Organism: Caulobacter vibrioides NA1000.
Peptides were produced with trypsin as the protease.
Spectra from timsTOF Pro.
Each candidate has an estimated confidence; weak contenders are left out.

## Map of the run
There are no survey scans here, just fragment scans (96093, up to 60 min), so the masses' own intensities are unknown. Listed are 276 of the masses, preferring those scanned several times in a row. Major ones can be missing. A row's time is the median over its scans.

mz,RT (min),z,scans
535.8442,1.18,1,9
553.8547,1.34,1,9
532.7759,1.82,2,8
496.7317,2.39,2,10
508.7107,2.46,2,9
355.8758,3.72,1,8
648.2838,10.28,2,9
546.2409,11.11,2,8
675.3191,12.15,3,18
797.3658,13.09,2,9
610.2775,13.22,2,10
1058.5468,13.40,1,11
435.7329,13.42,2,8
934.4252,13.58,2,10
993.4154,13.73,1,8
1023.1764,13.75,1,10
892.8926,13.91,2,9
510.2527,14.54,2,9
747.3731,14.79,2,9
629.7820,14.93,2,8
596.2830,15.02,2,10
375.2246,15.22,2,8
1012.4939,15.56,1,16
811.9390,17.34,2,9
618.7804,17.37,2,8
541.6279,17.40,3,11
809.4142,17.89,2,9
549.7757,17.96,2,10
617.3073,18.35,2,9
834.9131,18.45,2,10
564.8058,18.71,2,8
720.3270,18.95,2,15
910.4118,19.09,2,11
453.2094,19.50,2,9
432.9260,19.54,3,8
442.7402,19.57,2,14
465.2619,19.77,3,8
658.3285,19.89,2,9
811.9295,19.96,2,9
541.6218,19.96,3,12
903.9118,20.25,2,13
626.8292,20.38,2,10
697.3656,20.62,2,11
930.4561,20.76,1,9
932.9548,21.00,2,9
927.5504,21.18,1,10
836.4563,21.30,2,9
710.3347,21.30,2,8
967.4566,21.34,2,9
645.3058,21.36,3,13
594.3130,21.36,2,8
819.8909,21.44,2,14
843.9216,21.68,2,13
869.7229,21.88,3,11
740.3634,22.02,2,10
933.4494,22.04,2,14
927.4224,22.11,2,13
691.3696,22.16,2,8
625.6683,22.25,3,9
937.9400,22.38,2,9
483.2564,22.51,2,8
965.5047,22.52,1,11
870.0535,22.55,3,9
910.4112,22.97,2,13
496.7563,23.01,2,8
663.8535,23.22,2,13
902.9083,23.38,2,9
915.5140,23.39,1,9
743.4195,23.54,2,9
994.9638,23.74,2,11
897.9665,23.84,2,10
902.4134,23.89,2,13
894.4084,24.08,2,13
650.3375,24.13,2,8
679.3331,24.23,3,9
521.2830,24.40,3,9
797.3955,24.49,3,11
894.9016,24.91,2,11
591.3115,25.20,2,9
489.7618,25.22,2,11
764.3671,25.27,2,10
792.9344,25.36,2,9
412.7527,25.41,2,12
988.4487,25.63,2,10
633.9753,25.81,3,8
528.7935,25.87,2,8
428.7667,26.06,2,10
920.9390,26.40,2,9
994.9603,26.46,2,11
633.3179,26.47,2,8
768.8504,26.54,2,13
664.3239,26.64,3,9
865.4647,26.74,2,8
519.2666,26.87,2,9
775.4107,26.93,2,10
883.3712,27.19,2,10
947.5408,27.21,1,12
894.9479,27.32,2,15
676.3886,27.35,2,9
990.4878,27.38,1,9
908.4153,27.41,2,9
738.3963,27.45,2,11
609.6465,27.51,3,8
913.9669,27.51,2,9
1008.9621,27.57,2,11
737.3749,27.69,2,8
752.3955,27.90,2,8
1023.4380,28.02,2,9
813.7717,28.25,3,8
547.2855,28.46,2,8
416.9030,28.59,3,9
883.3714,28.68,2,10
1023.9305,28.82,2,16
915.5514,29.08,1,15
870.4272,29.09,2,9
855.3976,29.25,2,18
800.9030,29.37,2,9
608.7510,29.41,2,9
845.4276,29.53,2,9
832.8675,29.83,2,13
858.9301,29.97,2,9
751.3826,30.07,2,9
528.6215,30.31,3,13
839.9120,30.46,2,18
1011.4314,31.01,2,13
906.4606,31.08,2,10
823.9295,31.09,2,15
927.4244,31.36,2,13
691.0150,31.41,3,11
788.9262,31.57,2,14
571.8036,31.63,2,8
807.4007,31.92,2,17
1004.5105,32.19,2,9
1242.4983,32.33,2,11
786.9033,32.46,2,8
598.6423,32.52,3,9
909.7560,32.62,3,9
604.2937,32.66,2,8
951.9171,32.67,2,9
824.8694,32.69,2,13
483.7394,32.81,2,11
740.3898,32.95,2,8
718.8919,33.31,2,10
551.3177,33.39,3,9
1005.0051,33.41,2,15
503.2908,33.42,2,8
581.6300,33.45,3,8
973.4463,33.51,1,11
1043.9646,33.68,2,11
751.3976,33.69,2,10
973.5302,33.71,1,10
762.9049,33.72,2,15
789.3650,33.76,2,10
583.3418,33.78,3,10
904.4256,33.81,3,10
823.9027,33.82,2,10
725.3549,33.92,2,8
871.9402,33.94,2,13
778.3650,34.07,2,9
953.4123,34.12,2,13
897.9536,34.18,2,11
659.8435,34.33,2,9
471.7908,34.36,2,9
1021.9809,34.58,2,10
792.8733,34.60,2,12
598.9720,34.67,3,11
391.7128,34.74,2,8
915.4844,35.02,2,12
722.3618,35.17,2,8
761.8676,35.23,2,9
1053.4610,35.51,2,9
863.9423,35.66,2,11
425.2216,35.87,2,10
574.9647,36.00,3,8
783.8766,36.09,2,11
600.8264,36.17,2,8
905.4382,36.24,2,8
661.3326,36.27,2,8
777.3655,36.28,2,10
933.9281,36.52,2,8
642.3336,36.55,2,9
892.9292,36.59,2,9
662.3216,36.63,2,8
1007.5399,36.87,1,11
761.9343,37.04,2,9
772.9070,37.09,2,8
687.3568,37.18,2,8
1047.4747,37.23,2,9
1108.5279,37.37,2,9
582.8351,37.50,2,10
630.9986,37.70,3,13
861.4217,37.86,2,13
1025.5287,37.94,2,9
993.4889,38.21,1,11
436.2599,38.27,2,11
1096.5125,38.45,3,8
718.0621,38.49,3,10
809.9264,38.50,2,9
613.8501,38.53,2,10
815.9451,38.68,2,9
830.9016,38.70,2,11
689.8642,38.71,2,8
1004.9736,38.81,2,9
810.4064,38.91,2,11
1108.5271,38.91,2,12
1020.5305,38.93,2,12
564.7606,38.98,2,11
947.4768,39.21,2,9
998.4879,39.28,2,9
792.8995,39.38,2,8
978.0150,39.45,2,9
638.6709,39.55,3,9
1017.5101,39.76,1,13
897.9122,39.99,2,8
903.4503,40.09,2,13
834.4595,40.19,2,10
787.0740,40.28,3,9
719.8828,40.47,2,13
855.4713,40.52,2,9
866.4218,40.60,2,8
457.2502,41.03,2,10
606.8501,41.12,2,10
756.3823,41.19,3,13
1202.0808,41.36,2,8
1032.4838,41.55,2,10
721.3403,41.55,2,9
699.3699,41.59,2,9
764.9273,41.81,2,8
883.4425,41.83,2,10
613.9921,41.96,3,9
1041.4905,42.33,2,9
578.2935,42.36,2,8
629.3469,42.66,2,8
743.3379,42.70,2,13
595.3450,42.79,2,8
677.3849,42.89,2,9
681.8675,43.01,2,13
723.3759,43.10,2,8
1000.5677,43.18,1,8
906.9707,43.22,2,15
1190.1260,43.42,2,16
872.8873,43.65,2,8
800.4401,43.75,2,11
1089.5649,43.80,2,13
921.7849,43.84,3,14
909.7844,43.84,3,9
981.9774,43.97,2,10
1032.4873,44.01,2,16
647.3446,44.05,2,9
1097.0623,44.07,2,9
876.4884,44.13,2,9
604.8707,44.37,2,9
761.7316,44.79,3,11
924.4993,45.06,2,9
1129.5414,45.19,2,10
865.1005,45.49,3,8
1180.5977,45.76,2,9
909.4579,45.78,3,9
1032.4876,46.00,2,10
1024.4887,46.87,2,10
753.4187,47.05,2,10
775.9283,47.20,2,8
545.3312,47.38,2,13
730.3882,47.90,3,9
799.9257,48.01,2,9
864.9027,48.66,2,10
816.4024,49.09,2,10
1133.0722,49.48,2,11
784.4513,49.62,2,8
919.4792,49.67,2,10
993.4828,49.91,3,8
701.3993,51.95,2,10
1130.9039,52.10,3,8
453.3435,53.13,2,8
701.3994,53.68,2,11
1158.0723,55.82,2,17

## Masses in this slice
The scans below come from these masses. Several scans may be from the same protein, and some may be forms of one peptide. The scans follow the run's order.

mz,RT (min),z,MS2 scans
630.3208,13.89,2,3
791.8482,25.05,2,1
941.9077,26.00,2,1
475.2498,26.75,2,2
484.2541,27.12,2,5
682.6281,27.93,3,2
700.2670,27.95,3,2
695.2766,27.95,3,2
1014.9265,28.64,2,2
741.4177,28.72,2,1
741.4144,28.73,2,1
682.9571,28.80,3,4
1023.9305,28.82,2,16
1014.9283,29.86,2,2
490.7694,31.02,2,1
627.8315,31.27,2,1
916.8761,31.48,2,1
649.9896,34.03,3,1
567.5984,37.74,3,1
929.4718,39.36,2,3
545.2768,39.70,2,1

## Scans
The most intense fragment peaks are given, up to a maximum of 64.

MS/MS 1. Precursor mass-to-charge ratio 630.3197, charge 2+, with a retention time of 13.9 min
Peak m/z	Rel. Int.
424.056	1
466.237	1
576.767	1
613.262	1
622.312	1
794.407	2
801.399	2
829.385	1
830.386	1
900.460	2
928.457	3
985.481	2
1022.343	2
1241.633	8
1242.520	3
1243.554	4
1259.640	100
Top candidate: PRPDYEAVGQK [85%]
Interpreted peaks: 466.237 is b4; 794.407 is y7; 829.385 is b7; 900.460 is a8; 928.457 is b8; 985.481 is b9; 1259.640 is parent

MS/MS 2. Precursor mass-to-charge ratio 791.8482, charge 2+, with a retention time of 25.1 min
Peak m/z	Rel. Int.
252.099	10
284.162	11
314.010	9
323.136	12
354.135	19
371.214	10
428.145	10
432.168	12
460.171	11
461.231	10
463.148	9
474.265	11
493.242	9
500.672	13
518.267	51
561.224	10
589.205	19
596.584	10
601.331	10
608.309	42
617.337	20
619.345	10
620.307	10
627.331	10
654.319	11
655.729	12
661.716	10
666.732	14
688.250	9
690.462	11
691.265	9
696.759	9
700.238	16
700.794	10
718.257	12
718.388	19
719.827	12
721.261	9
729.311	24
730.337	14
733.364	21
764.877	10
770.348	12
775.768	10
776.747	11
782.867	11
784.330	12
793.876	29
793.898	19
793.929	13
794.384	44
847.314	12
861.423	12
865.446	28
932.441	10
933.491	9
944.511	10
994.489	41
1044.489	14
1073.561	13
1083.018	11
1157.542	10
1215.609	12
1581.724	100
Top candidate: GSEDAEEFTVTANGR [99%]
Interpreted peaks: 460.171 is b5; 518.267 is y5; 589.205 is b6; 617.337 is y6; 700.238 is b7-18; 718.257 is b7; 718.388 is y7; 719.827 is y13^2+; 847.314 is b8-18; 865.446 is y8; 994.489 is y9

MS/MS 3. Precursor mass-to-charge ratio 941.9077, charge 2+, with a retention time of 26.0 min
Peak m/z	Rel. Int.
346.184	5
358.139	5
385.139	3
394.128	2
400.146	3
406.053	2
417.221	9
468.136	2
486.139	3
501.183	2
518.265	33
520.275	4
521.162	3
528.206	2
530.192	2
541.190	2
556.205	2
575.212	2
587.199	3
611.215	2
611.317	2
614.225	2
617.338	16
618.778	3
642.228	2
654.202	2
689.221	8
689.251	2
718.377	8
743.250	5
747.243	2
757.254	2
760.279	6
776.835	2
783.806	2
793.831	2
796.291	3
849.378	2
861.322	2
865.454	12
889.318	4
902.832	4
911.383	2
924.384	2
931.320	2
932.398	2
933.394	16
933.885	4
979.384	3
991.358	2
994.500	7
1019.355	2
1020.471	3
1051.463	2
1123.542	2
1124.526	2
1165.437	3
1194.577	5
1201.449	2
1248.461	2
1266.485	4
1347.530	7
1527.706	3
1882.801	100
Against scan 2, the neutral mass is about 300.12 Da heavier. Recurring here: scan 2's y5, y6, y7, y8 and y9. Moved by the same mass: scan 2's b5 to 760.279 (b8 here), b6 to 889.318 (b9 here).
Top candidate: ADNGSEDAEEFTVTANGR [99%]
Interpreted peaks: 346.184 is y3; 358.139 is b4; 417.221 is y4; 518.265 is y5; 556.205 is b6-18; 617.338 is y6; 718.377 is y7; 743.250 is b8-17; 760.279 is b8; 861.322 is a9; 865.454 is y8; 889.318 is b9; 933.394 is parent-17^2+; 994.500 is y9; 1123.542 is y10; 1165.437 is b11; 1194.577 is y11; 1248.461 is b12-18; 1266.485 is b12; 1347.530 is b13-18; 1882.801 is parent

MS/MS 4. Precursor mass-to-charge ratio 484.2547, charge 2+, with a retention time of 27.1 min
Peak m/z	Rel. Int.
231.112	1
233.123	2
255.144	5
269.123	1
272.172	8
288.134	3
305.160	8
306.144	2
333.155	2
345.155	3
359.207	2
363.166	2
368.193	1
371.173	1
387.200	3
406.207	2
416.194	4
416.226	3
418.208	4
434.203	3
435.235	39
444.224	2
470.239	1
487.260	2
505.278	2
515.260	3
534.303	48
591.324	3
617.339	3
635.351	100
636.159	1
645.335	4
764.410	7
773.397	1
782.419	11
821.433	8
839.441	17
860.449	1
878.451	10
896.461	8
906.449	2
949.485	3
Top candidate: AGGFTVYPR [99%]
Interpreted peaks: 255.144 is y2-17; 272.172 is y2; 288.134 is int(GFT-18); 305.160 is a4; 306.144 is int(GFT); 333.155 is b4; 363.166 is int(GGFT); 406.207 is a5; 416.194 is b5-18; 418.208 is y3-17; 434.203 is b5; 435.235 is y3; 515.260 is b6-18; 534.303 is y4; 617.339 is y5-18; 635.351 is y5; 764.410 is y6-18; 782.419 is y6; 821.433 is y7-18; 839.441 is y7; 878.451 is y8-18; 896.461 is y8

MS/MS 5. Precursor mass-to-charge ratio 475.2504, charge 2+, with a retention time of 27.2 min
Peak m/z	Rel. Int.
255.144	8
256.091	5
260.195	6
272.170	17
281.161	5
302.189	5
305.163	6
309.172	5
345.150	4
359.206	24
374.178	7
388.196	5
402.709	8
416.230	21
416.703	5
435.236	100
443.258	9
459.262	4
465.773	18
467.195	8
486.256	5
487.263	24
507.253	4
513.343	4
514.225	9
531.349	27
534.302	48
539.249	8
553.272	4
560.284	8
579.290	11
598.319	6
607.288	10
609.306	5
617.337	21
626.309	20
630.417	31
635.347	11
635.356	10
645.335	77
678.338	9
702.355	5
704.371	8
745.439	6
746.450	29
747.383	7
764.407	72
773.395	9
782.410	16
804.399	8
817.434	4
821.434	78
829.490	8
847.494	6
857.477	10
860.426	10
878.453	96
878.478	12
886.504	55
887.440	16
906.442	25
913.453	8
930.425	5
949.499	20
Top candidate: no reliable match

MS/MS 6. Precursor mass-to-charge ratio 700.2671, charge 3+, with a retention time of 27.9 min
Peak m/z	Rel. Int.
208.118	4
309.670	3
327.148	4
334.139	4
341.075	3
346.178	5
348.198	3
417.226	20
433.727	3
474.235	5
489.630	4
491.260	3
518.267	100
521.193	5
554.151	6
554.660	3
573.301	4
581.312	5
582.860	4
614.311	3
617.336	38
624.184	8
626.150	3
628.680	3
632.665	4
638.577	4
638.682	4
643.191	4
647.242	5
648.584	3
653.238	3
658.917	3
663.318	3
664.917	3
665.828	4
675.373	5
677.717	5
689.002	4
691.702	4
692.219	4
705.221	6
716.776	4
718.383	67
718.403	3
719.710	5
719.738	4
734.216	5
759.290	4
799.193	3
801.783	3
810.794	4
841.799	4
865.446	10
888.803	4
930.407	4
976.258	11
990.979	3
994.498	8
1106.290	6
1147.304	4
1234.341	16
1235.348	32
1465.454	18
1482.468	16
Compared with scan 3, this peptide measures about 215.98 Da heavier. Recurring here: scan 3's y3, y4, y5, y6, y7, y8 and y9. Shifted by that mass: that scan's b8 to 976.258 (b9 here), b12 to 1482.468 (b13 here).
Top candidate: YADNGSEDAEEFTVTANGR, carrying an iron(III) ion in place of three protons (+52.911 Da) at an undetermined site [90%]
Interpreted peaks: 346.178 is y3; 417.226 is y4; 518.267 is y5; 521.193 is b5; 617.336 is y6; 718.383 is y7; 865.446 is y8; 976.258 is b9; 994.498 is y9; 1234.341 is b11; 1482.468 is b13

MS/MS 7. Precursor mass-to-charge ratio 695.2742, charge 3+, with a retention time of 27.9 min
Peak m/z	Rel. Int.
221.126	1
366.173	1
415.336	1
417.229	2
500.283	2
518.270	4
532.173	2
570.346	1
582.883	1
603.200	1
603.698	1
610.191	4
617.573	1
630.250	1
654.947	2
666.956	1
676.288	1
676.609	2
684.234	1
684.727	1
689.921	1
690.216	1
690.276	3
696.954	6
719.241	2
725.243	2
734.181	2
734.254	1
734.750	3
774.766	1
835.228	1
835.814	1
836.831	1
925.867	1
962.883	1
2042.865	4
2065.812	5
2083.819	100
Top candidate: YADNGSEDAEEFTVTANGR + a calcium ion in place of two protons (+37.947 Da) (site open) [40%]
Interpreted peaks: 417.229 is y4; 518.270 is y5; 2083.819 is parent

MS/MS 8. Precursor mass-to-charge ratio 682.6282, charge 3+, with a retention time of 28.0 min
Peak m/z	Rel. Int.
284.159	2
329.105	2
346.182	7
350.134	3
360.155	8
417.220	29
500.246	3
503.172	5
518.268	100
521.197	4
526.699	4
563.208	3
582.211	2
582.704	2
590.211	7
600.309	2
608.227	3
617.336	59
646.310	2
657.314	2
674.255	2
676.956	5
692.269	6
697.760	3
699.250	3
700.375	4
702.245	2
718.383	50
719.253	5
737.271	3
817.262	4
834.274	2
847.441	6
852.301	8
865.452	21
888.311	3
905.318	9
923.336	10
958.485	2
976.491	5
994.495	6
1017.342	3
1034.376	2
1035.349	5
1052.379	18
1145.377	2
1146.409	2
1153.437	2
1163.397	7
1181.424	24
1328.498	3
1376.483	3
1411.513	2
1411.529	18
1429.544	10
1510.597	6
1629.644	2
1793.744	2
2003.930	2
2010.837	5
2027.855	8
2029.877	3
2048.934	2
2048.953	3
Relative to scan 6, the neutral mass is about 52.92 Da lighter. Recurring here: that scan's b5, y3, y4, y5, y6, y7, y8 and y9. Shifted by that mass: scan 6's b9 to 923.336, b11 to 1181.424, b13 to 1429.544.
Top candidate: YADNGSEDAEEFTVTANGR [99%]
Interpreted peaks: 346.182 is y3; 350.134 is b3; 417.220 is y4; 518.268 is y5; 521.197 is b5; 600.309 is y6-17; 608.227 is b6; 617.336 is y6; 676.956 is parent-17^3+; 700.375 is y7-18; 718.383 is y7; 737.271 is b7; 847.441 is y8-18; 852.301 is b8; 865.452 is y8; 905.318 is b9-18; 923.336 is b9; 976.491 is y9-18; 994.495 is y9; 1034.376 is b10-18; 1035.349 is b10-17; 1052.379 is b10; 1181.424 is b11; 1328.498 is b12; 1411.529 is b13-18; 1429.544 is b13; 1510.597 is b14-18; 1629.644 is b15; 1793.744 is y17-18

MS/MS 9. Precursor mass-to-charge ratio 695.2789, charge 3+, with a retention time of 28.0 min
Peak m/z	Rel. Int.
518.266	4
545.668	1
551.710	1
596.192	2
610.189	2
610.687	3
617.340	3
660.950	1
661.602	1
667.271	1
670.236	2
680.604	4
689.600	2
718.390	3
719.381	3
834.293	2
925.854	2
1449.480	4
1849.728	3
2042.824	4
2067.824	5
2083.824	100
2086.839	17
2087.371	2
Top candidate: YADNGSEDAEEFTVTANGR + a potassium ion in place of a proton (+37.956 Da) (site open) [40%]
Interpreted peaks: 518.266 is y5; 617.340 is y6; 689.600 is parent-17^3+; 718.390 is y7; 1449.480 is b13-18; 1849.728 is y17; 2083.824 is parent

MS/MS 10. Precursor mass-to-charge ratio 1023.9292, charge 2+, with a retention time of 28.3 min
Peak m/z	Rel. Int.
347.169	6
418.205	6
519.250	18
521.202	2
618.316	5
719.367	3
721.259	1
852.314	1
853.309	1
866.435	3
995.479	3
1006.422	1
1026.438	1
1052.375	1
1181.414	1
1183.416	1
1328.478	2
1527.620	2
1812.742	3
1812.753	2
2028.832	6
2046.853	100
Relative to scan 8, the neutral mass is about 0.98 Da heavier. Recurring here: scan 8's b5, b8, b10, b11 and b12. Moved by the same mass: scan 8's y3 to 347.169, y4 to 418.205, y5 to 519.250, y6 to 618.316, y7 to 719.367.
Top candidate: YADNGSEDAEEFTVTAN(+0.98)GR [95%]
Interpreted peaks: 347.169 is y3; 418.205 is y4; 519.250 is y5; 521.202 is b5; 618.316 is y6; 719.367 is y7; 852.314 is b8; 866.435 is y8; 995.479 is y9; 1052.375 is b10; 1181.414 is b11; 1328.478 is b12; 1812.753 is y17; 2046.853 is parent

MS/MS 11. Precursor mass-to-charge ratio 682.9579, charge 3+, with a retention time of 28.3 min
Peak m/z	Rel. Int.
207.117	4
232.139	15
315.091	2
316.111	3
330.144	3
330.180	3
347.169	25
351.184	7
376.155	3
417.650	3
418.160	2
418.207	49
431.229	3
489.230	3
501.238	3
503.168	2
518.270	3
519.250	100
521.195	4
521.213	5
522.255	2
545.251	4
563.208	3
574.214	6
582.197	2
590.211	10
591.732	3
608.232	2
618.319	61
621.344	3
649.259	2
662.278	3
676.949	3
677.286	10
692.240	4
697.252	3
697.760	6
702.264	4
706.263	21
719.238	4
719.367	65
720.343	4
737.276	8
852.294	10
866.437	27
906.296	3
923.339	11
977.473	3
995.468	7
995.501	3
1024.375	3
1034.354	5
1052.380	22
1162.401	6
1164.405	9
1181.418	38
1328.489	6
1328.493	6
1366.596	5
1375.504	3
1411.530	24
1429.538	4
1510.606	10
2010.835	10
The same neutral mass as scan 10, in a different charge state and at about the same time. Recurring here: scan 10's b12, y3, y4, y5, y6, y7, y8 and y9.
Top candidate: YADNGSEDAEEFTVTAN(+0.98)GR [99%]
Interpreted peaks: 232.139 is y2; 330.144 is y3-17; 347.169 is y3; 351.184 is y7-18^2+; 418.207 is y4; 489.230 is y9-18^2+; 501.238 is y5-18; 519.250 is y5; 521.195 is b5; 590.211 is b6-18; 608.232 is b6; 618.319 is y6; 676.949 is parent-18^3+; 677.286 is parent-17^3+; 719.367 is y7; 737.276 is b7; 852.294 is b8; 866.437 is y8; 906.296 is b9-17; 923.339 is b9; 977.473 is y9-18; 995.468 is y9; 1034.354 is b10-18; 1052.380 is b10; 1164.405 is b11-17; 1181.418 is b11; 1328.493 is b12; 1411.530 is b13-18; 1429.538 is b13; 1510.606 is b14-18

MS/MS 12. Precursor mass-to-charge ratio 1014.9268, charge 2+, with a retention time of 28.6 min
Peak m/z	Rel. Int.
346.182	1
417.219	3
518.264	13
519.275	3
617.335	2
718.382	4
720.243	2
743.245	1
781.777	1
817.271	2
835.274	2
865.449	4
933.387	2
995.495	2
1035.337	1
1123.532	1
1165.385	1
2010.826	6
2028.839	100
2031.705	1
Compared with scan 8, the neutral mass is about 17.02 Da lighter. Shared peaks include scan 8's y3, y4, y5, y6, y7 and y8. Shifted by that mass: that scan's b7 to 720.243, b8 to 835.274, b10 to 1035.337.
Top candidate: YADN(-17.03)GSEDAEEFTVTANGR [65%]
Interpreted peaks: 346.182 is y3; 417.219 is y4; 518.264 is y5; 617.335 is y6; 718.382 is y7; 720.243 is b7; 835.274 is b8; 865.449 is y8; 933.387 is y18^2+; 1035.337 is b10; 1123.532 is y10; 2028.839 is parent

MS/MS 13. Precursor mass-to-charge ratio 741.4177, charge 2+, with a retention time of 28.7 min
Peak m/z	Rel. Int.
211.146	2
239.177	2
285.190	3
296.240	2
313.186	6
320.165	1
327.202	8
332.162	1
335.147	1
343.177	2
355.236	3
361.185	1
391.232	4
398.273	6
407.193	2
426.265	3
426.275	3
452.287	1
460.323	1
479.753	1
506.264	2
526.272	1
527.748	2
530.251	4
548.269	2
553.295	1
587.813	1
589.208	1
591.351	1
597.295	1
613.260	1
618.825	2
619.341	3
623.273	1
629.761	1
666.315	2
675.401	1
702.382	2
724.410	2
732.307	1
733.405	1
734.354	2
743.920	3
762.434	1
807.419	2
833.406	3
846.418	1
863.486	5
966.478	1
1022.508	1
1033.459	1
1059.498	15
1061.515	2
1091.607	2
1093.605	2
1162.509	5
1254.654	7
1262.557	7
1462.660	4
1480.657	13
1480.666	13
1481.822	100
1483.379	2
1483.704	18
Top candidate: VKYDLTSGSATLVK [90%]
Interpreted peaks: 211.146 is b2-17; 391.232 is b3; 506.264 is b4; 591.351 is a5; 618.825 is b12^2+; 619.341 is b5; 675.401 is y7; 702.382 is b6-18; 762.434 is y8; 807.419 is b7; 863.486 is y9; 1022.508 is b10; 1091.607 is y11; 1254.654 is y12; 1481.822 is parent

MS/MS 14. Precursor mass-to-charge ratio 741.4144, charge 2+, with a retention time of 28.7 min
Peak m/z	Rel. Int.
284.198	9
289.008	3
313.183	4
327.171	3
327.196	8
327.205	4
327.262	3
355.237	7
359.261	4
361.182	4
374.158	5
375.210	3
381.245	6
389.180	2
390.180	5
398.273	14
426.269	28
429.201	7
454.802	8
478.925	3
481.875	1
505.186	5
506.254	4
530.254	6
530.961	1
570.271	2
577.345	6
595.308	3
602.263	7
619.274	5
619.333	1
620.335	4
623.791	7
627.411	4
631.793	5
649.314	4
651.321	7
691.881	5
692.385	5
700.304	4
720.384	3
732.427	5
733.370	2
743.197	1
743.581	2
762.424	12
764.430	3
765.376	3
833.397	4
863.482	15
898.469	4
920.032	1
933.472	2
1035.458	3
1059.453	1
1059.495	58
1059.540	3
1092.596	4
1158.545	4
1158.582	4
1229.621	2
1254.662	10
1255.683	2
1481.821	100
Same precursor as scan 13 and at about the same time. The peaks in common include that scan's b4, b5, y8, y9 and y12.
Top candidate: VKYDLTSGSATLVK [80%]
Interpreted peaks: 359.261 is y3; 506.254 is b4; 619.333 is b5; 691.881 is y13^2+; 692.385 is a6; 720.384 is b6; 762.424 is y8; 863.482 is y9; 933.472 is b9-18; 1254.662 is y12

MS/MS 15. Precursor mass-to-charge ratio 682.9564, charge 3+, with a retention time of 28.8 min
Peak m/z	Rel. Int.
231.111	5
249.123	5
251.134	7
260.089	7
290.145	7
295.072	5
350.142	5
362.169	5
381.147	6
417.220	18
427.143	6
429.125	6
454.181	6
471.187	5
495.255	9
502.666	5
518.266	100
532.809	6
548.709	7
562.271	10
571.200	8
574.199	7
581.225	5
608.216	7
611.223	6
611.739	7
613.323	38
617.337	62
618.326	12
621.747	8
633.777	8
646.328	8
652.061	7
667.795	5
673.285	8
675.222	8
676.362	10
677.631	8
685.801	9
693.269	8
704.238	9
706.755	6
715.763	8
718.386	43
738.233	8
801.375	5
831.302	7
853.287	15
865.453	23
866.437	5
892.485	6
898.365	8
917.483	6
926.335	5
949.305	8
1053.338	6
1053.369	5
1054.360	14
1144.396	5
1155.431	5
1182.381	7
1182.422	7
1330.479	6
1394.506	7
Compared with scan 8, the neutral mass is about 0.98 Da heavier. The peaks in common include that scan's b3, y4, y5, y6, y7 and y8. Shifted by that mass: that scan's b8 to 853.287, b10 to 1053.369, b11 to 1182.422.
Top candidate: YADN(+0.98)GSEDAEEFTVTANGR [90%]
Interpreted peaks: 231.111 is int(FT-18); 249.123 is int(FT); 260.089 is int(N(+0.98)GS); 350.142 is b3; 417.220 is y4; 518.266 is y5; 562.271 is y10^2+; 617.337 is y6; 718.386 is y7; 853.287 is b8; 865.453 is y8; 898.365 is y17-17^2+; 1053.369 is b10; 1182.422 is b11

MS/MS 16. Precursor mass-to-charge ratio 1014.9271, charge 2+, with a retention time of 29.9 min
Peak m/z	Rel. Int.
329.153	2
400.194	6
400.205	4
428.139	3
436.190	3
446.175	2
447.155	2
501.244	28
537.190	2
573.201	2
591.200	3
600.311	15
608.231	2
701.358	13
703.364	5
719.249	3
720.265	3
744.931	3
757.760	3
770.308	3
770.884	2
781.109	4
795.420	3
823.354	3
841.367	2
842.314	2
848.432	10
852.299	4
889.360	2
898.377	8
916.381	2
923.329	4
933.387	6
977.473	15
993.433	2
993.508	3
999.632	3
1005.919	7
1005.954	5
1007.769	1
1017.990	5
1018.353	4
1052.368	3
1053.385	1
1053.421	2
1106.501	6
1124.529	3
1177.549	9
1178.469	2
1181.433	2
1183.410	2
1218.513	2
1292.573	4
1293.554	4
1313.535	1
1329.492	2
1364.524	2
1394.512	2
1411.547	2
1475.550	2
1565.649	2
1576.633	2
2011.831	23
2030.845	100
Relative to scan 8, this peptide measures about 17.02 Da lighter. Shared peaks include that scan's b6, b8, b9, b10 and b11. Moved by the same mass: scan 8's y3 to 329.153, y4 to 400.194, y5 to 501.244, y6 to 600.311, y7 to 701.358.
Top candidate: YADNGSEDAEEFTVTAN(-17.03)GR [70%]
Interpreted peaks: 329.153 is y3; 400.194 is y4; 446.175 is b4-18; 447.155 is b4-17; 501.244 is y5; 591.200 is b6-17; 600.311 is y6; 608.231 is b6; 701.358 is y7; 719.249 is b7-18; 848.432 is y8; 852.299 is b8; 889.360 is y17-17^2+; 923.329 is b9; 933.387 is y18^2+; 977.473 is y9; 1005.919 is parent-18^2+; 1052.368 is b10; 1106.501 is y10; 1177.549 is y11; 1181.433 is b11; 1292.573 is y12; 1411.547 is b13-18; 1565.649 is y15

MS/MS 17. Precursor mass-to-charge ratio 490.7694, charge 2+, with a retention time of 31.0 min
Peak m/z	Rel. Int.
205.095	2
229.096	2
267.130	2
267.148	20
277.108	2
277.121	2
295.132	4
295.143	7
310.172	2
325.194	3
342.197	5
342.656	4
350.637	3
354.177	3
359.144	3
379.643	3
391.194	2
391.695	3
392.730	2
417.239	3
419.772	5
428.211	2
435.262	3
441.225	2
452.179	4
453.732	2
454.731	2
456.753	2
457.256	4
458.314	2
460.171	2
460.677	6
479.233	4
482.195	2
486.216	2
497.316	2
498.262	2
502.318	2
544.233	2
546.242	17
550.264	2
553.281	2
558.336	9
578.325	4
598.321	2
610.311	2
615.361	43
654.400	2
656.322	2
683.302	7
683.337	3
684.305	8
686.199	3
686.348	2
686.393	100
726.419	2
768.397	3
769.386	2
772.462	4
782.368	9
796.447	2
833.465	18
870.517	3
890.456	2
Top candidate: FFAGGNVIR [95%]
Interpreted peaks: 267.148 is a2; 295.143 is b2; 417.239 is y8^2+; 558.336 is y5; 598.321 is y6-17; 615.361 is y6; 686.393 is y7; 833.465 is y8

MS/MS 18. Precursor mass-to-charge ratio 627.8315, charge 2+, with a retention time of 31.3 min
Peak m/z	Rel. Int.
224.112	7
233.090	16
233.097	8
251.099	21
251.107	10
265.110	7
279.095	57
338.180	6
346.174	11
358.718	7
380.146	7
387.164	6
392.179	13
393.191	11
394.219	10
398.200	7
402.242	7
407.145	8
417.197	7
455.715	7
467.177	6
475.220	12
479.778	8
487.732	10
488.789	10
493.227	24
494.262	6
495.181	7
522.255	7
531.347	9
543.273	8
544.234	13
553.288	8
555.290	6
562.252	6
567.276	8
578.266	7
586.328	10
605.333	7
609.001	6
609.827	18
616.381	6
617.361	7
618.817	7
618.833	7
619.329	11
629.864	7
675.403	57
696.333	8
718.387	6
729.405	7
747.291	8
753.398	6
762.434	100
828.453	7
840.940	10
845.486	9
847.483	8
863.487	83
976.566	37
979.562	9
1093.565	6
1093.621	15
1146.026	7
Relative to scan 13, the neutral mass is about 227.17 Da lighter. Shared peaks include scan 13's y7, y8 and y9. Moved by the same mass: that scan's b4 to 279.095 (b2 here), b5 to 392.179 (b3 here).
Top candidate: YDLTSGSATLVK [90%]
Interpreted peaks: 251.099 is a2; 279.095 is b2; 392.179 is b3; 417.197 is int(DLTS); 475.220 is b4-18; 479.778 is y10-18^2+; 488.789 is y10^2+; 493.227 is b4; 531.347 is y5; 562.252 is b5-18; 618.833 is parent-18^2+; 619.329 is parent-17^2+; 675.403 is y7; 762.434 is y8; 845.486 is y9-18; 863.487 is y9; 976.566 is y10

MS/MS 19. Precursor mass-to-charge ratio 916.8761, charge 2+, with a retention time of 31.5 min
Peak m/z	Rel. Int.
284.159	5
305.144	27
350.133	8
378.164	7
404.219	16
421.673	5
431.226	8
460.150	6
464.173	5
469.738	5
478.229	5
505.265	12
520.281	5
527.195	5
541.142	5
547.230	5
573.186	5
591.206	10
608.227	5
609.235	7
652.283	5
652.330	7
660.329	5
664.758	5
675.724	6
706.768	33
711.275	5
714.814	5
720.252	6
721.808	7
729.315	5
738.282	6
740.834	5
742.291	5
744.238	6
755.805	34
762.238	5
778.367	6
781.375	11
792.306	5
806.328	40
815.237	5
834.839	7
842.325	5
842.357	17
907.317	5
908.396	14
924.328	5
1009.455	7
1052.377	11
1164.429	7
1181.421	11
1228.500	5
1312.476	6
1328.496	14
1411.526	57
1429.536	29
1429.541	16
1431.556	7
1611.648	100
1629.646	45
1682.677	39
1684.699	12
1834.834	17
Against scan 8, this peptide measures about 213.13 Da lighter. Recurring here: that scan's b3, b6, b10, b11, b12, b13 and b15. Moved by the same mass: scan 8's y5 to 305.144 (y3 here), y6 to 404.219 (y4 here), y7 to 505.265 (y5 here), y8 to 652.330 (y6 here), y9 to 781.375 (y7 here).
Top candidate: YADNGSEDAEEFTVTAN [99%]
Interpreted peaks: 305.144 is y3; 350.133 is b3; 378.164 is int(EFT); 404.219 is y4; 464.173 is b4; 505.265 is y5; 591.206 is b6-17; 608.227 is b6; 652.330 is y6; 720.252 is b7-17; 781.375 is y7; 1052.377 is b10; 1181.421 is b11; 1328.496 is b12; 1411.526 is b13-18; 1429.541 is b13; 1611.648 is b15-18; 1629.646 is b15; 1682.677 is b16-18

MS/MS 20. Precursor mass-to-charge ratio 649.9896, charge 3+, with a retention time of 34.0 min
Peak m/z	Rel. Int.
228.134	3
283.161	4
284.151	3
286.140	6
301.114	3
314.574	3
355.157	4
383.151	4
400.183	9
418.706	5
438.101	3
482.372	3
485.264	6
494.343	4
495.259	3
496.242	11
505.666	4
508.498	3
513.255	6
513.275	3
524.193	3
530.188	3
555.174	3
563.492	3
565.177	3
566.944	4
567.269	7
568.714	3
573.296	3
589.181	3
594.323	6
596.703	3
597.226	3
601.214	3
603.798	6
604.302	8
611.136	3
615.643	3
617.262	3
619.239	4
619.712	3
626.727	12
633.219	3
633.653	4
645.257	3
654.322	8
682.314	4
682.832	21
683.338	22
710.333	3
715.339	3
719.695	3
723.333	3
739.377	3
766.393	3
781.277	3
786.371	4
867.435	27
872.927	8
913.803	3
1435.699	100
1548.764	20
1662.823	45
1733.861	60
Top candidate: DVANIAGTGVVDQDFRDR [90%]
Interpreted peaks: 228.134 is int(NI); 286.140 is b3; 400.183 is b4; 418.706 is y6^2+; 495.259 is b5-18; 496.242 is b5-17; 603.798 is y10^2+; 604.302 is y10^2+ isotope; 654.322 is y11^2+; 682.832 is y12^2+; 683.338 is y12^2+ isotope; 867.435 is y16^2+; 1435.699 is y13; 1662.823 is y15; 1733.861 is y16

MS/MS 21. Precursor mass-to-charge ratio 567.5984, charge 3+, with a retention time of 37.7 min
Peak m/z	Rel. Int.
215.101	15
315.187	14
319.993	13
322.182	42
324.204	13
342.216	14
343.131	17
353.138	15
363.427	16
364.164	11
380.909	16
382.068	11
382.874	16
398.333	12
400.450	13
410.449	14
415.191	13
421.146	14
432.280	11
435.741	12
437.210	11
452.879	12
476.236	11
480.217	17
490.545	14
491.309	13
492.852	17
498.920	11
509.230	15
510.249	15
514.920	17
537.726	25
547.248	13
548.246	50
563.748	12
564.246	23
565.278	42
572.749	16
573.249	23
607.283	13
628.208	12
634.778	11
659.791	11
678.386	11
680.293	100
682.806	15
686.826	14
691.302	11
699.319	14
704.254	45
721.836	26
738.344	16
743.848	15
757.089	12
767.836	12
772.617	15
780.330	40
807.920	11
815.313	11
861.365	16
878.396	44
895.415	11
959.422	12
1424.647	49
Top candidate: DVANIAGTGVVDQDFR with an aluminium ion in place of three protons (+23.958 Da); the site is not settled [40%]
Interpreted peaks: 215.101 is b2; 322.182 is y2; 437.210 is y3; 480.217 is y8^2+; 548.246 is y4-17; 565.278 is y4; 699.319 is y13-18^2+; 704.254 is y5; 743.848 is y14^2+; 959.422 is y8

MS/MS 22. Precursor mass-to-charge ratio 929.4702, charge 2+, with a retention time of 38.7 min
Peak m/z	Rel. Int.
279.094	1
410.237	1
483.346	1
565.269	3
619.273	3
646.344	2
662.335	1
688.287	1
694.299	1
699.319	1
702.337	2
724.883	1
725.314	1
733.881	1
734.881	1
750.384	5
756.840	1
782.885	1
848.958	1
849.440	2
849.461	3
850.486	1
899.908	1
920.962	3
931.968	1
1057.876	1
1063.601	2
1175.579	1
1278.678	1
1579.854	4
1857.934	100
Top candidate: YDLTSGSATLVK(+57.02)EFNR [40%]
Interpreted peaks: 279.094 is b2; 565.269 is y4; 619.273 is b6-18; 724.883 is y13-18^2+; 733.881 is y13^2+; 750.384 is y5; 849.461 is y6; 920.962 is parent-17^2+; 1063.601 is y8; 1278.678 is y11; 1579.854 is y14; 1857.934 is parent

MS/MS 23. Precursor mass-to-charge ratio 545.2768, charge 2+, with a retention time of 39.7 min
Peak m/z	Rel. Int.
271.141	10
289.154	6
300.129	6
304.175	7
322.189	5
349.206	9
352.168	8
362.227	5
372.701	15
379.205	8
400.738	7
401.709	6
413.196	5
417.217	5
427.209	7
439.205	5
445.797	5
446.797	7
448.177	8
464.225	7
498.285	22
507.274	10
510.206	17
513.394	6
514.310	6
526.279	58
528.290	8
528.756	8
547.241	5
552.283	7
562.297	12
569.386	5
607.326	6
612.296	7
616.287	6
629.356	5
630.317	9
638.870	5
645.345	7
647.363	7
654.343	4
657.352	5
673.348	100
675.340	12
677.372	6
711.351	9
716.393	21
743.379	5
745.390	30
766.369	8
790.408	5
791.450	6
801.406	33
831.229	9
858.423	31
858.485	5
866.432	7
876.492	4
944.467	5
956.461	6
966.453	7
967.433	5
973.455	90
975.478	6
Top candidate: HALGFFAGGNV [99%]
Interpreted peaks: 271.141 is y3-18; 289.154 is y3; 304.175 is b3-18; 322.189 is b3; 352.168 is int(GFF); 372.701 is b7^2+; 379.205 is b4; 417.217 is y5; 498.285 is a5; 526.279 is b5; 547.241 is y6-17; 673.348 is b6; 711.351 is y7; 801.406 is b8; 858.423 is b9

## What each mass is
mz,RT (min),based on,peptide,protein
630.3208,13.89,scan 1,PRPDYEAVGQK,Beta-barrel porin type 2 (A0A0H3C3X1)
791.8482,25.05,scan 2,GSEDAEEFTVTANGR,Beta-barrel porin type 2 (A0A0H3C3X1)
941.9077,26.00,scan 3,ADNGSEDAEEFTVTANGR,Beta-barrel porin type 2 (A0A0H3C3X1)
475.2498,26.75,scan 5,no label,-
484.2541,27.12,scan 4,AGGFTVYPR,Beta-barrel porin type 2 (A0A0H3C3X1)
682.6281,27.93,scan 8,YADNGSEDAEEFTVTANGR,Beta-barrel porin type 2 (A0A0H3C3X1)
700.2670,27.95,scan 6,YADNGSEDAEEFTVTANGR + an iron(III) ion in place of three protons (+52.911 Da) (site open),Beta-barrel porin type 2 (A0A0H3C3X1)
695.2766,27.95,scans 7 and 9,YADNGSEDAEEFTVTANGR with a potassium ion in place of a proton (+37.956 Da) (unlocalised) (only a guess),"Beta-barrel porin type 2 (A0A0H3C3X1), if the peptide is right"
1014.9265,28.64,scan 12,YADN(-17.03)GSEDAEEFTVTANGR (uncertain),"Beta-barrel porin type 2 (A0A0H3C3X1), if the peptide is right"
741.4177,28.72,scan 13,VKYDLTSGSATLVK,Beta-barrel porin type 2 (A0A0H3C3X1)
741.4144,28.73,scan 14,VKYDLTSGSATLVK (uncertain),"Beta-barrel porin type 2 (A0A0H3C3X1), if the peptide is right"
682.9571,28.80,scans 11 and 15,YADNGSEDAEEFTVTAN(+0.98)GR,Beta-barrel porin type 2 (A0A0H3C3X1)
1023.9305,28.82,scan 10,YADNGSEDAEEFTVTAN(+0.98)GR,Beta-barrel porin type 2 (A0A0H3C3X1)
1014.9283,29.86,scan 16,YADNGSEDAEEFTVTAN(-17.03)GR (uncertain),"Beta-barrel porin type 2 (A0A0H3C3X1), if the peptide is right"
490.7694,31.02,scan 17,FFAGGNVIR,Beta-barrel porin type 2 (A0A0H3C3X1)
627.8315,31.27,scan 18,YDLTSGSATLVK,Beta-barrel porin type 2 (A0A0H3C3X1)
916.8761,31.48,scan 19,YADNGSEDAEEFTVTAN,Beta-barrel porin type 2 (A0A0H3C3X1)
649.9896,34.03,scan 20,DVANIAGTGVVDQDFRDR,Beta-barrel porin type 2 (A0A0H3C3X1)
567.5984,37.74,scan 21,"DVANIAGTGVVDQDFR plus an aluminium ion in place of three protons (+23.958 Da), site not determined (only a guess)","Beta-barrel porin type 2 (A0A0H3C3X1), if the peptide is right"
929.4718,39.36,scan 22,YDLTSGSATLVK(+57.02)EFNR (only a guess),"Beta-barrel porin type 2 (A0A0H3C3X1), if the peptide is right"
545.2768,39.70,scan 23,HALGFFAGGNV,Beta-barrel porin type 2 (A0A0H3C3X1)

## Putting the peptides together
- Scans 1, 2, 3, 4, 6, 8, 10, 11, 13, 15, 17, 18, 19, 20 and 23: 11 peptides of Beta-barrel porin type 2 (CCNA_00162, A0A0H3C3X1). These scans cover residues 42-61, 100-131, 166-179 and 199-216 of its 422 residues. Scans 7, 9, 12, 14, 16, 21 and 22 may belong here too.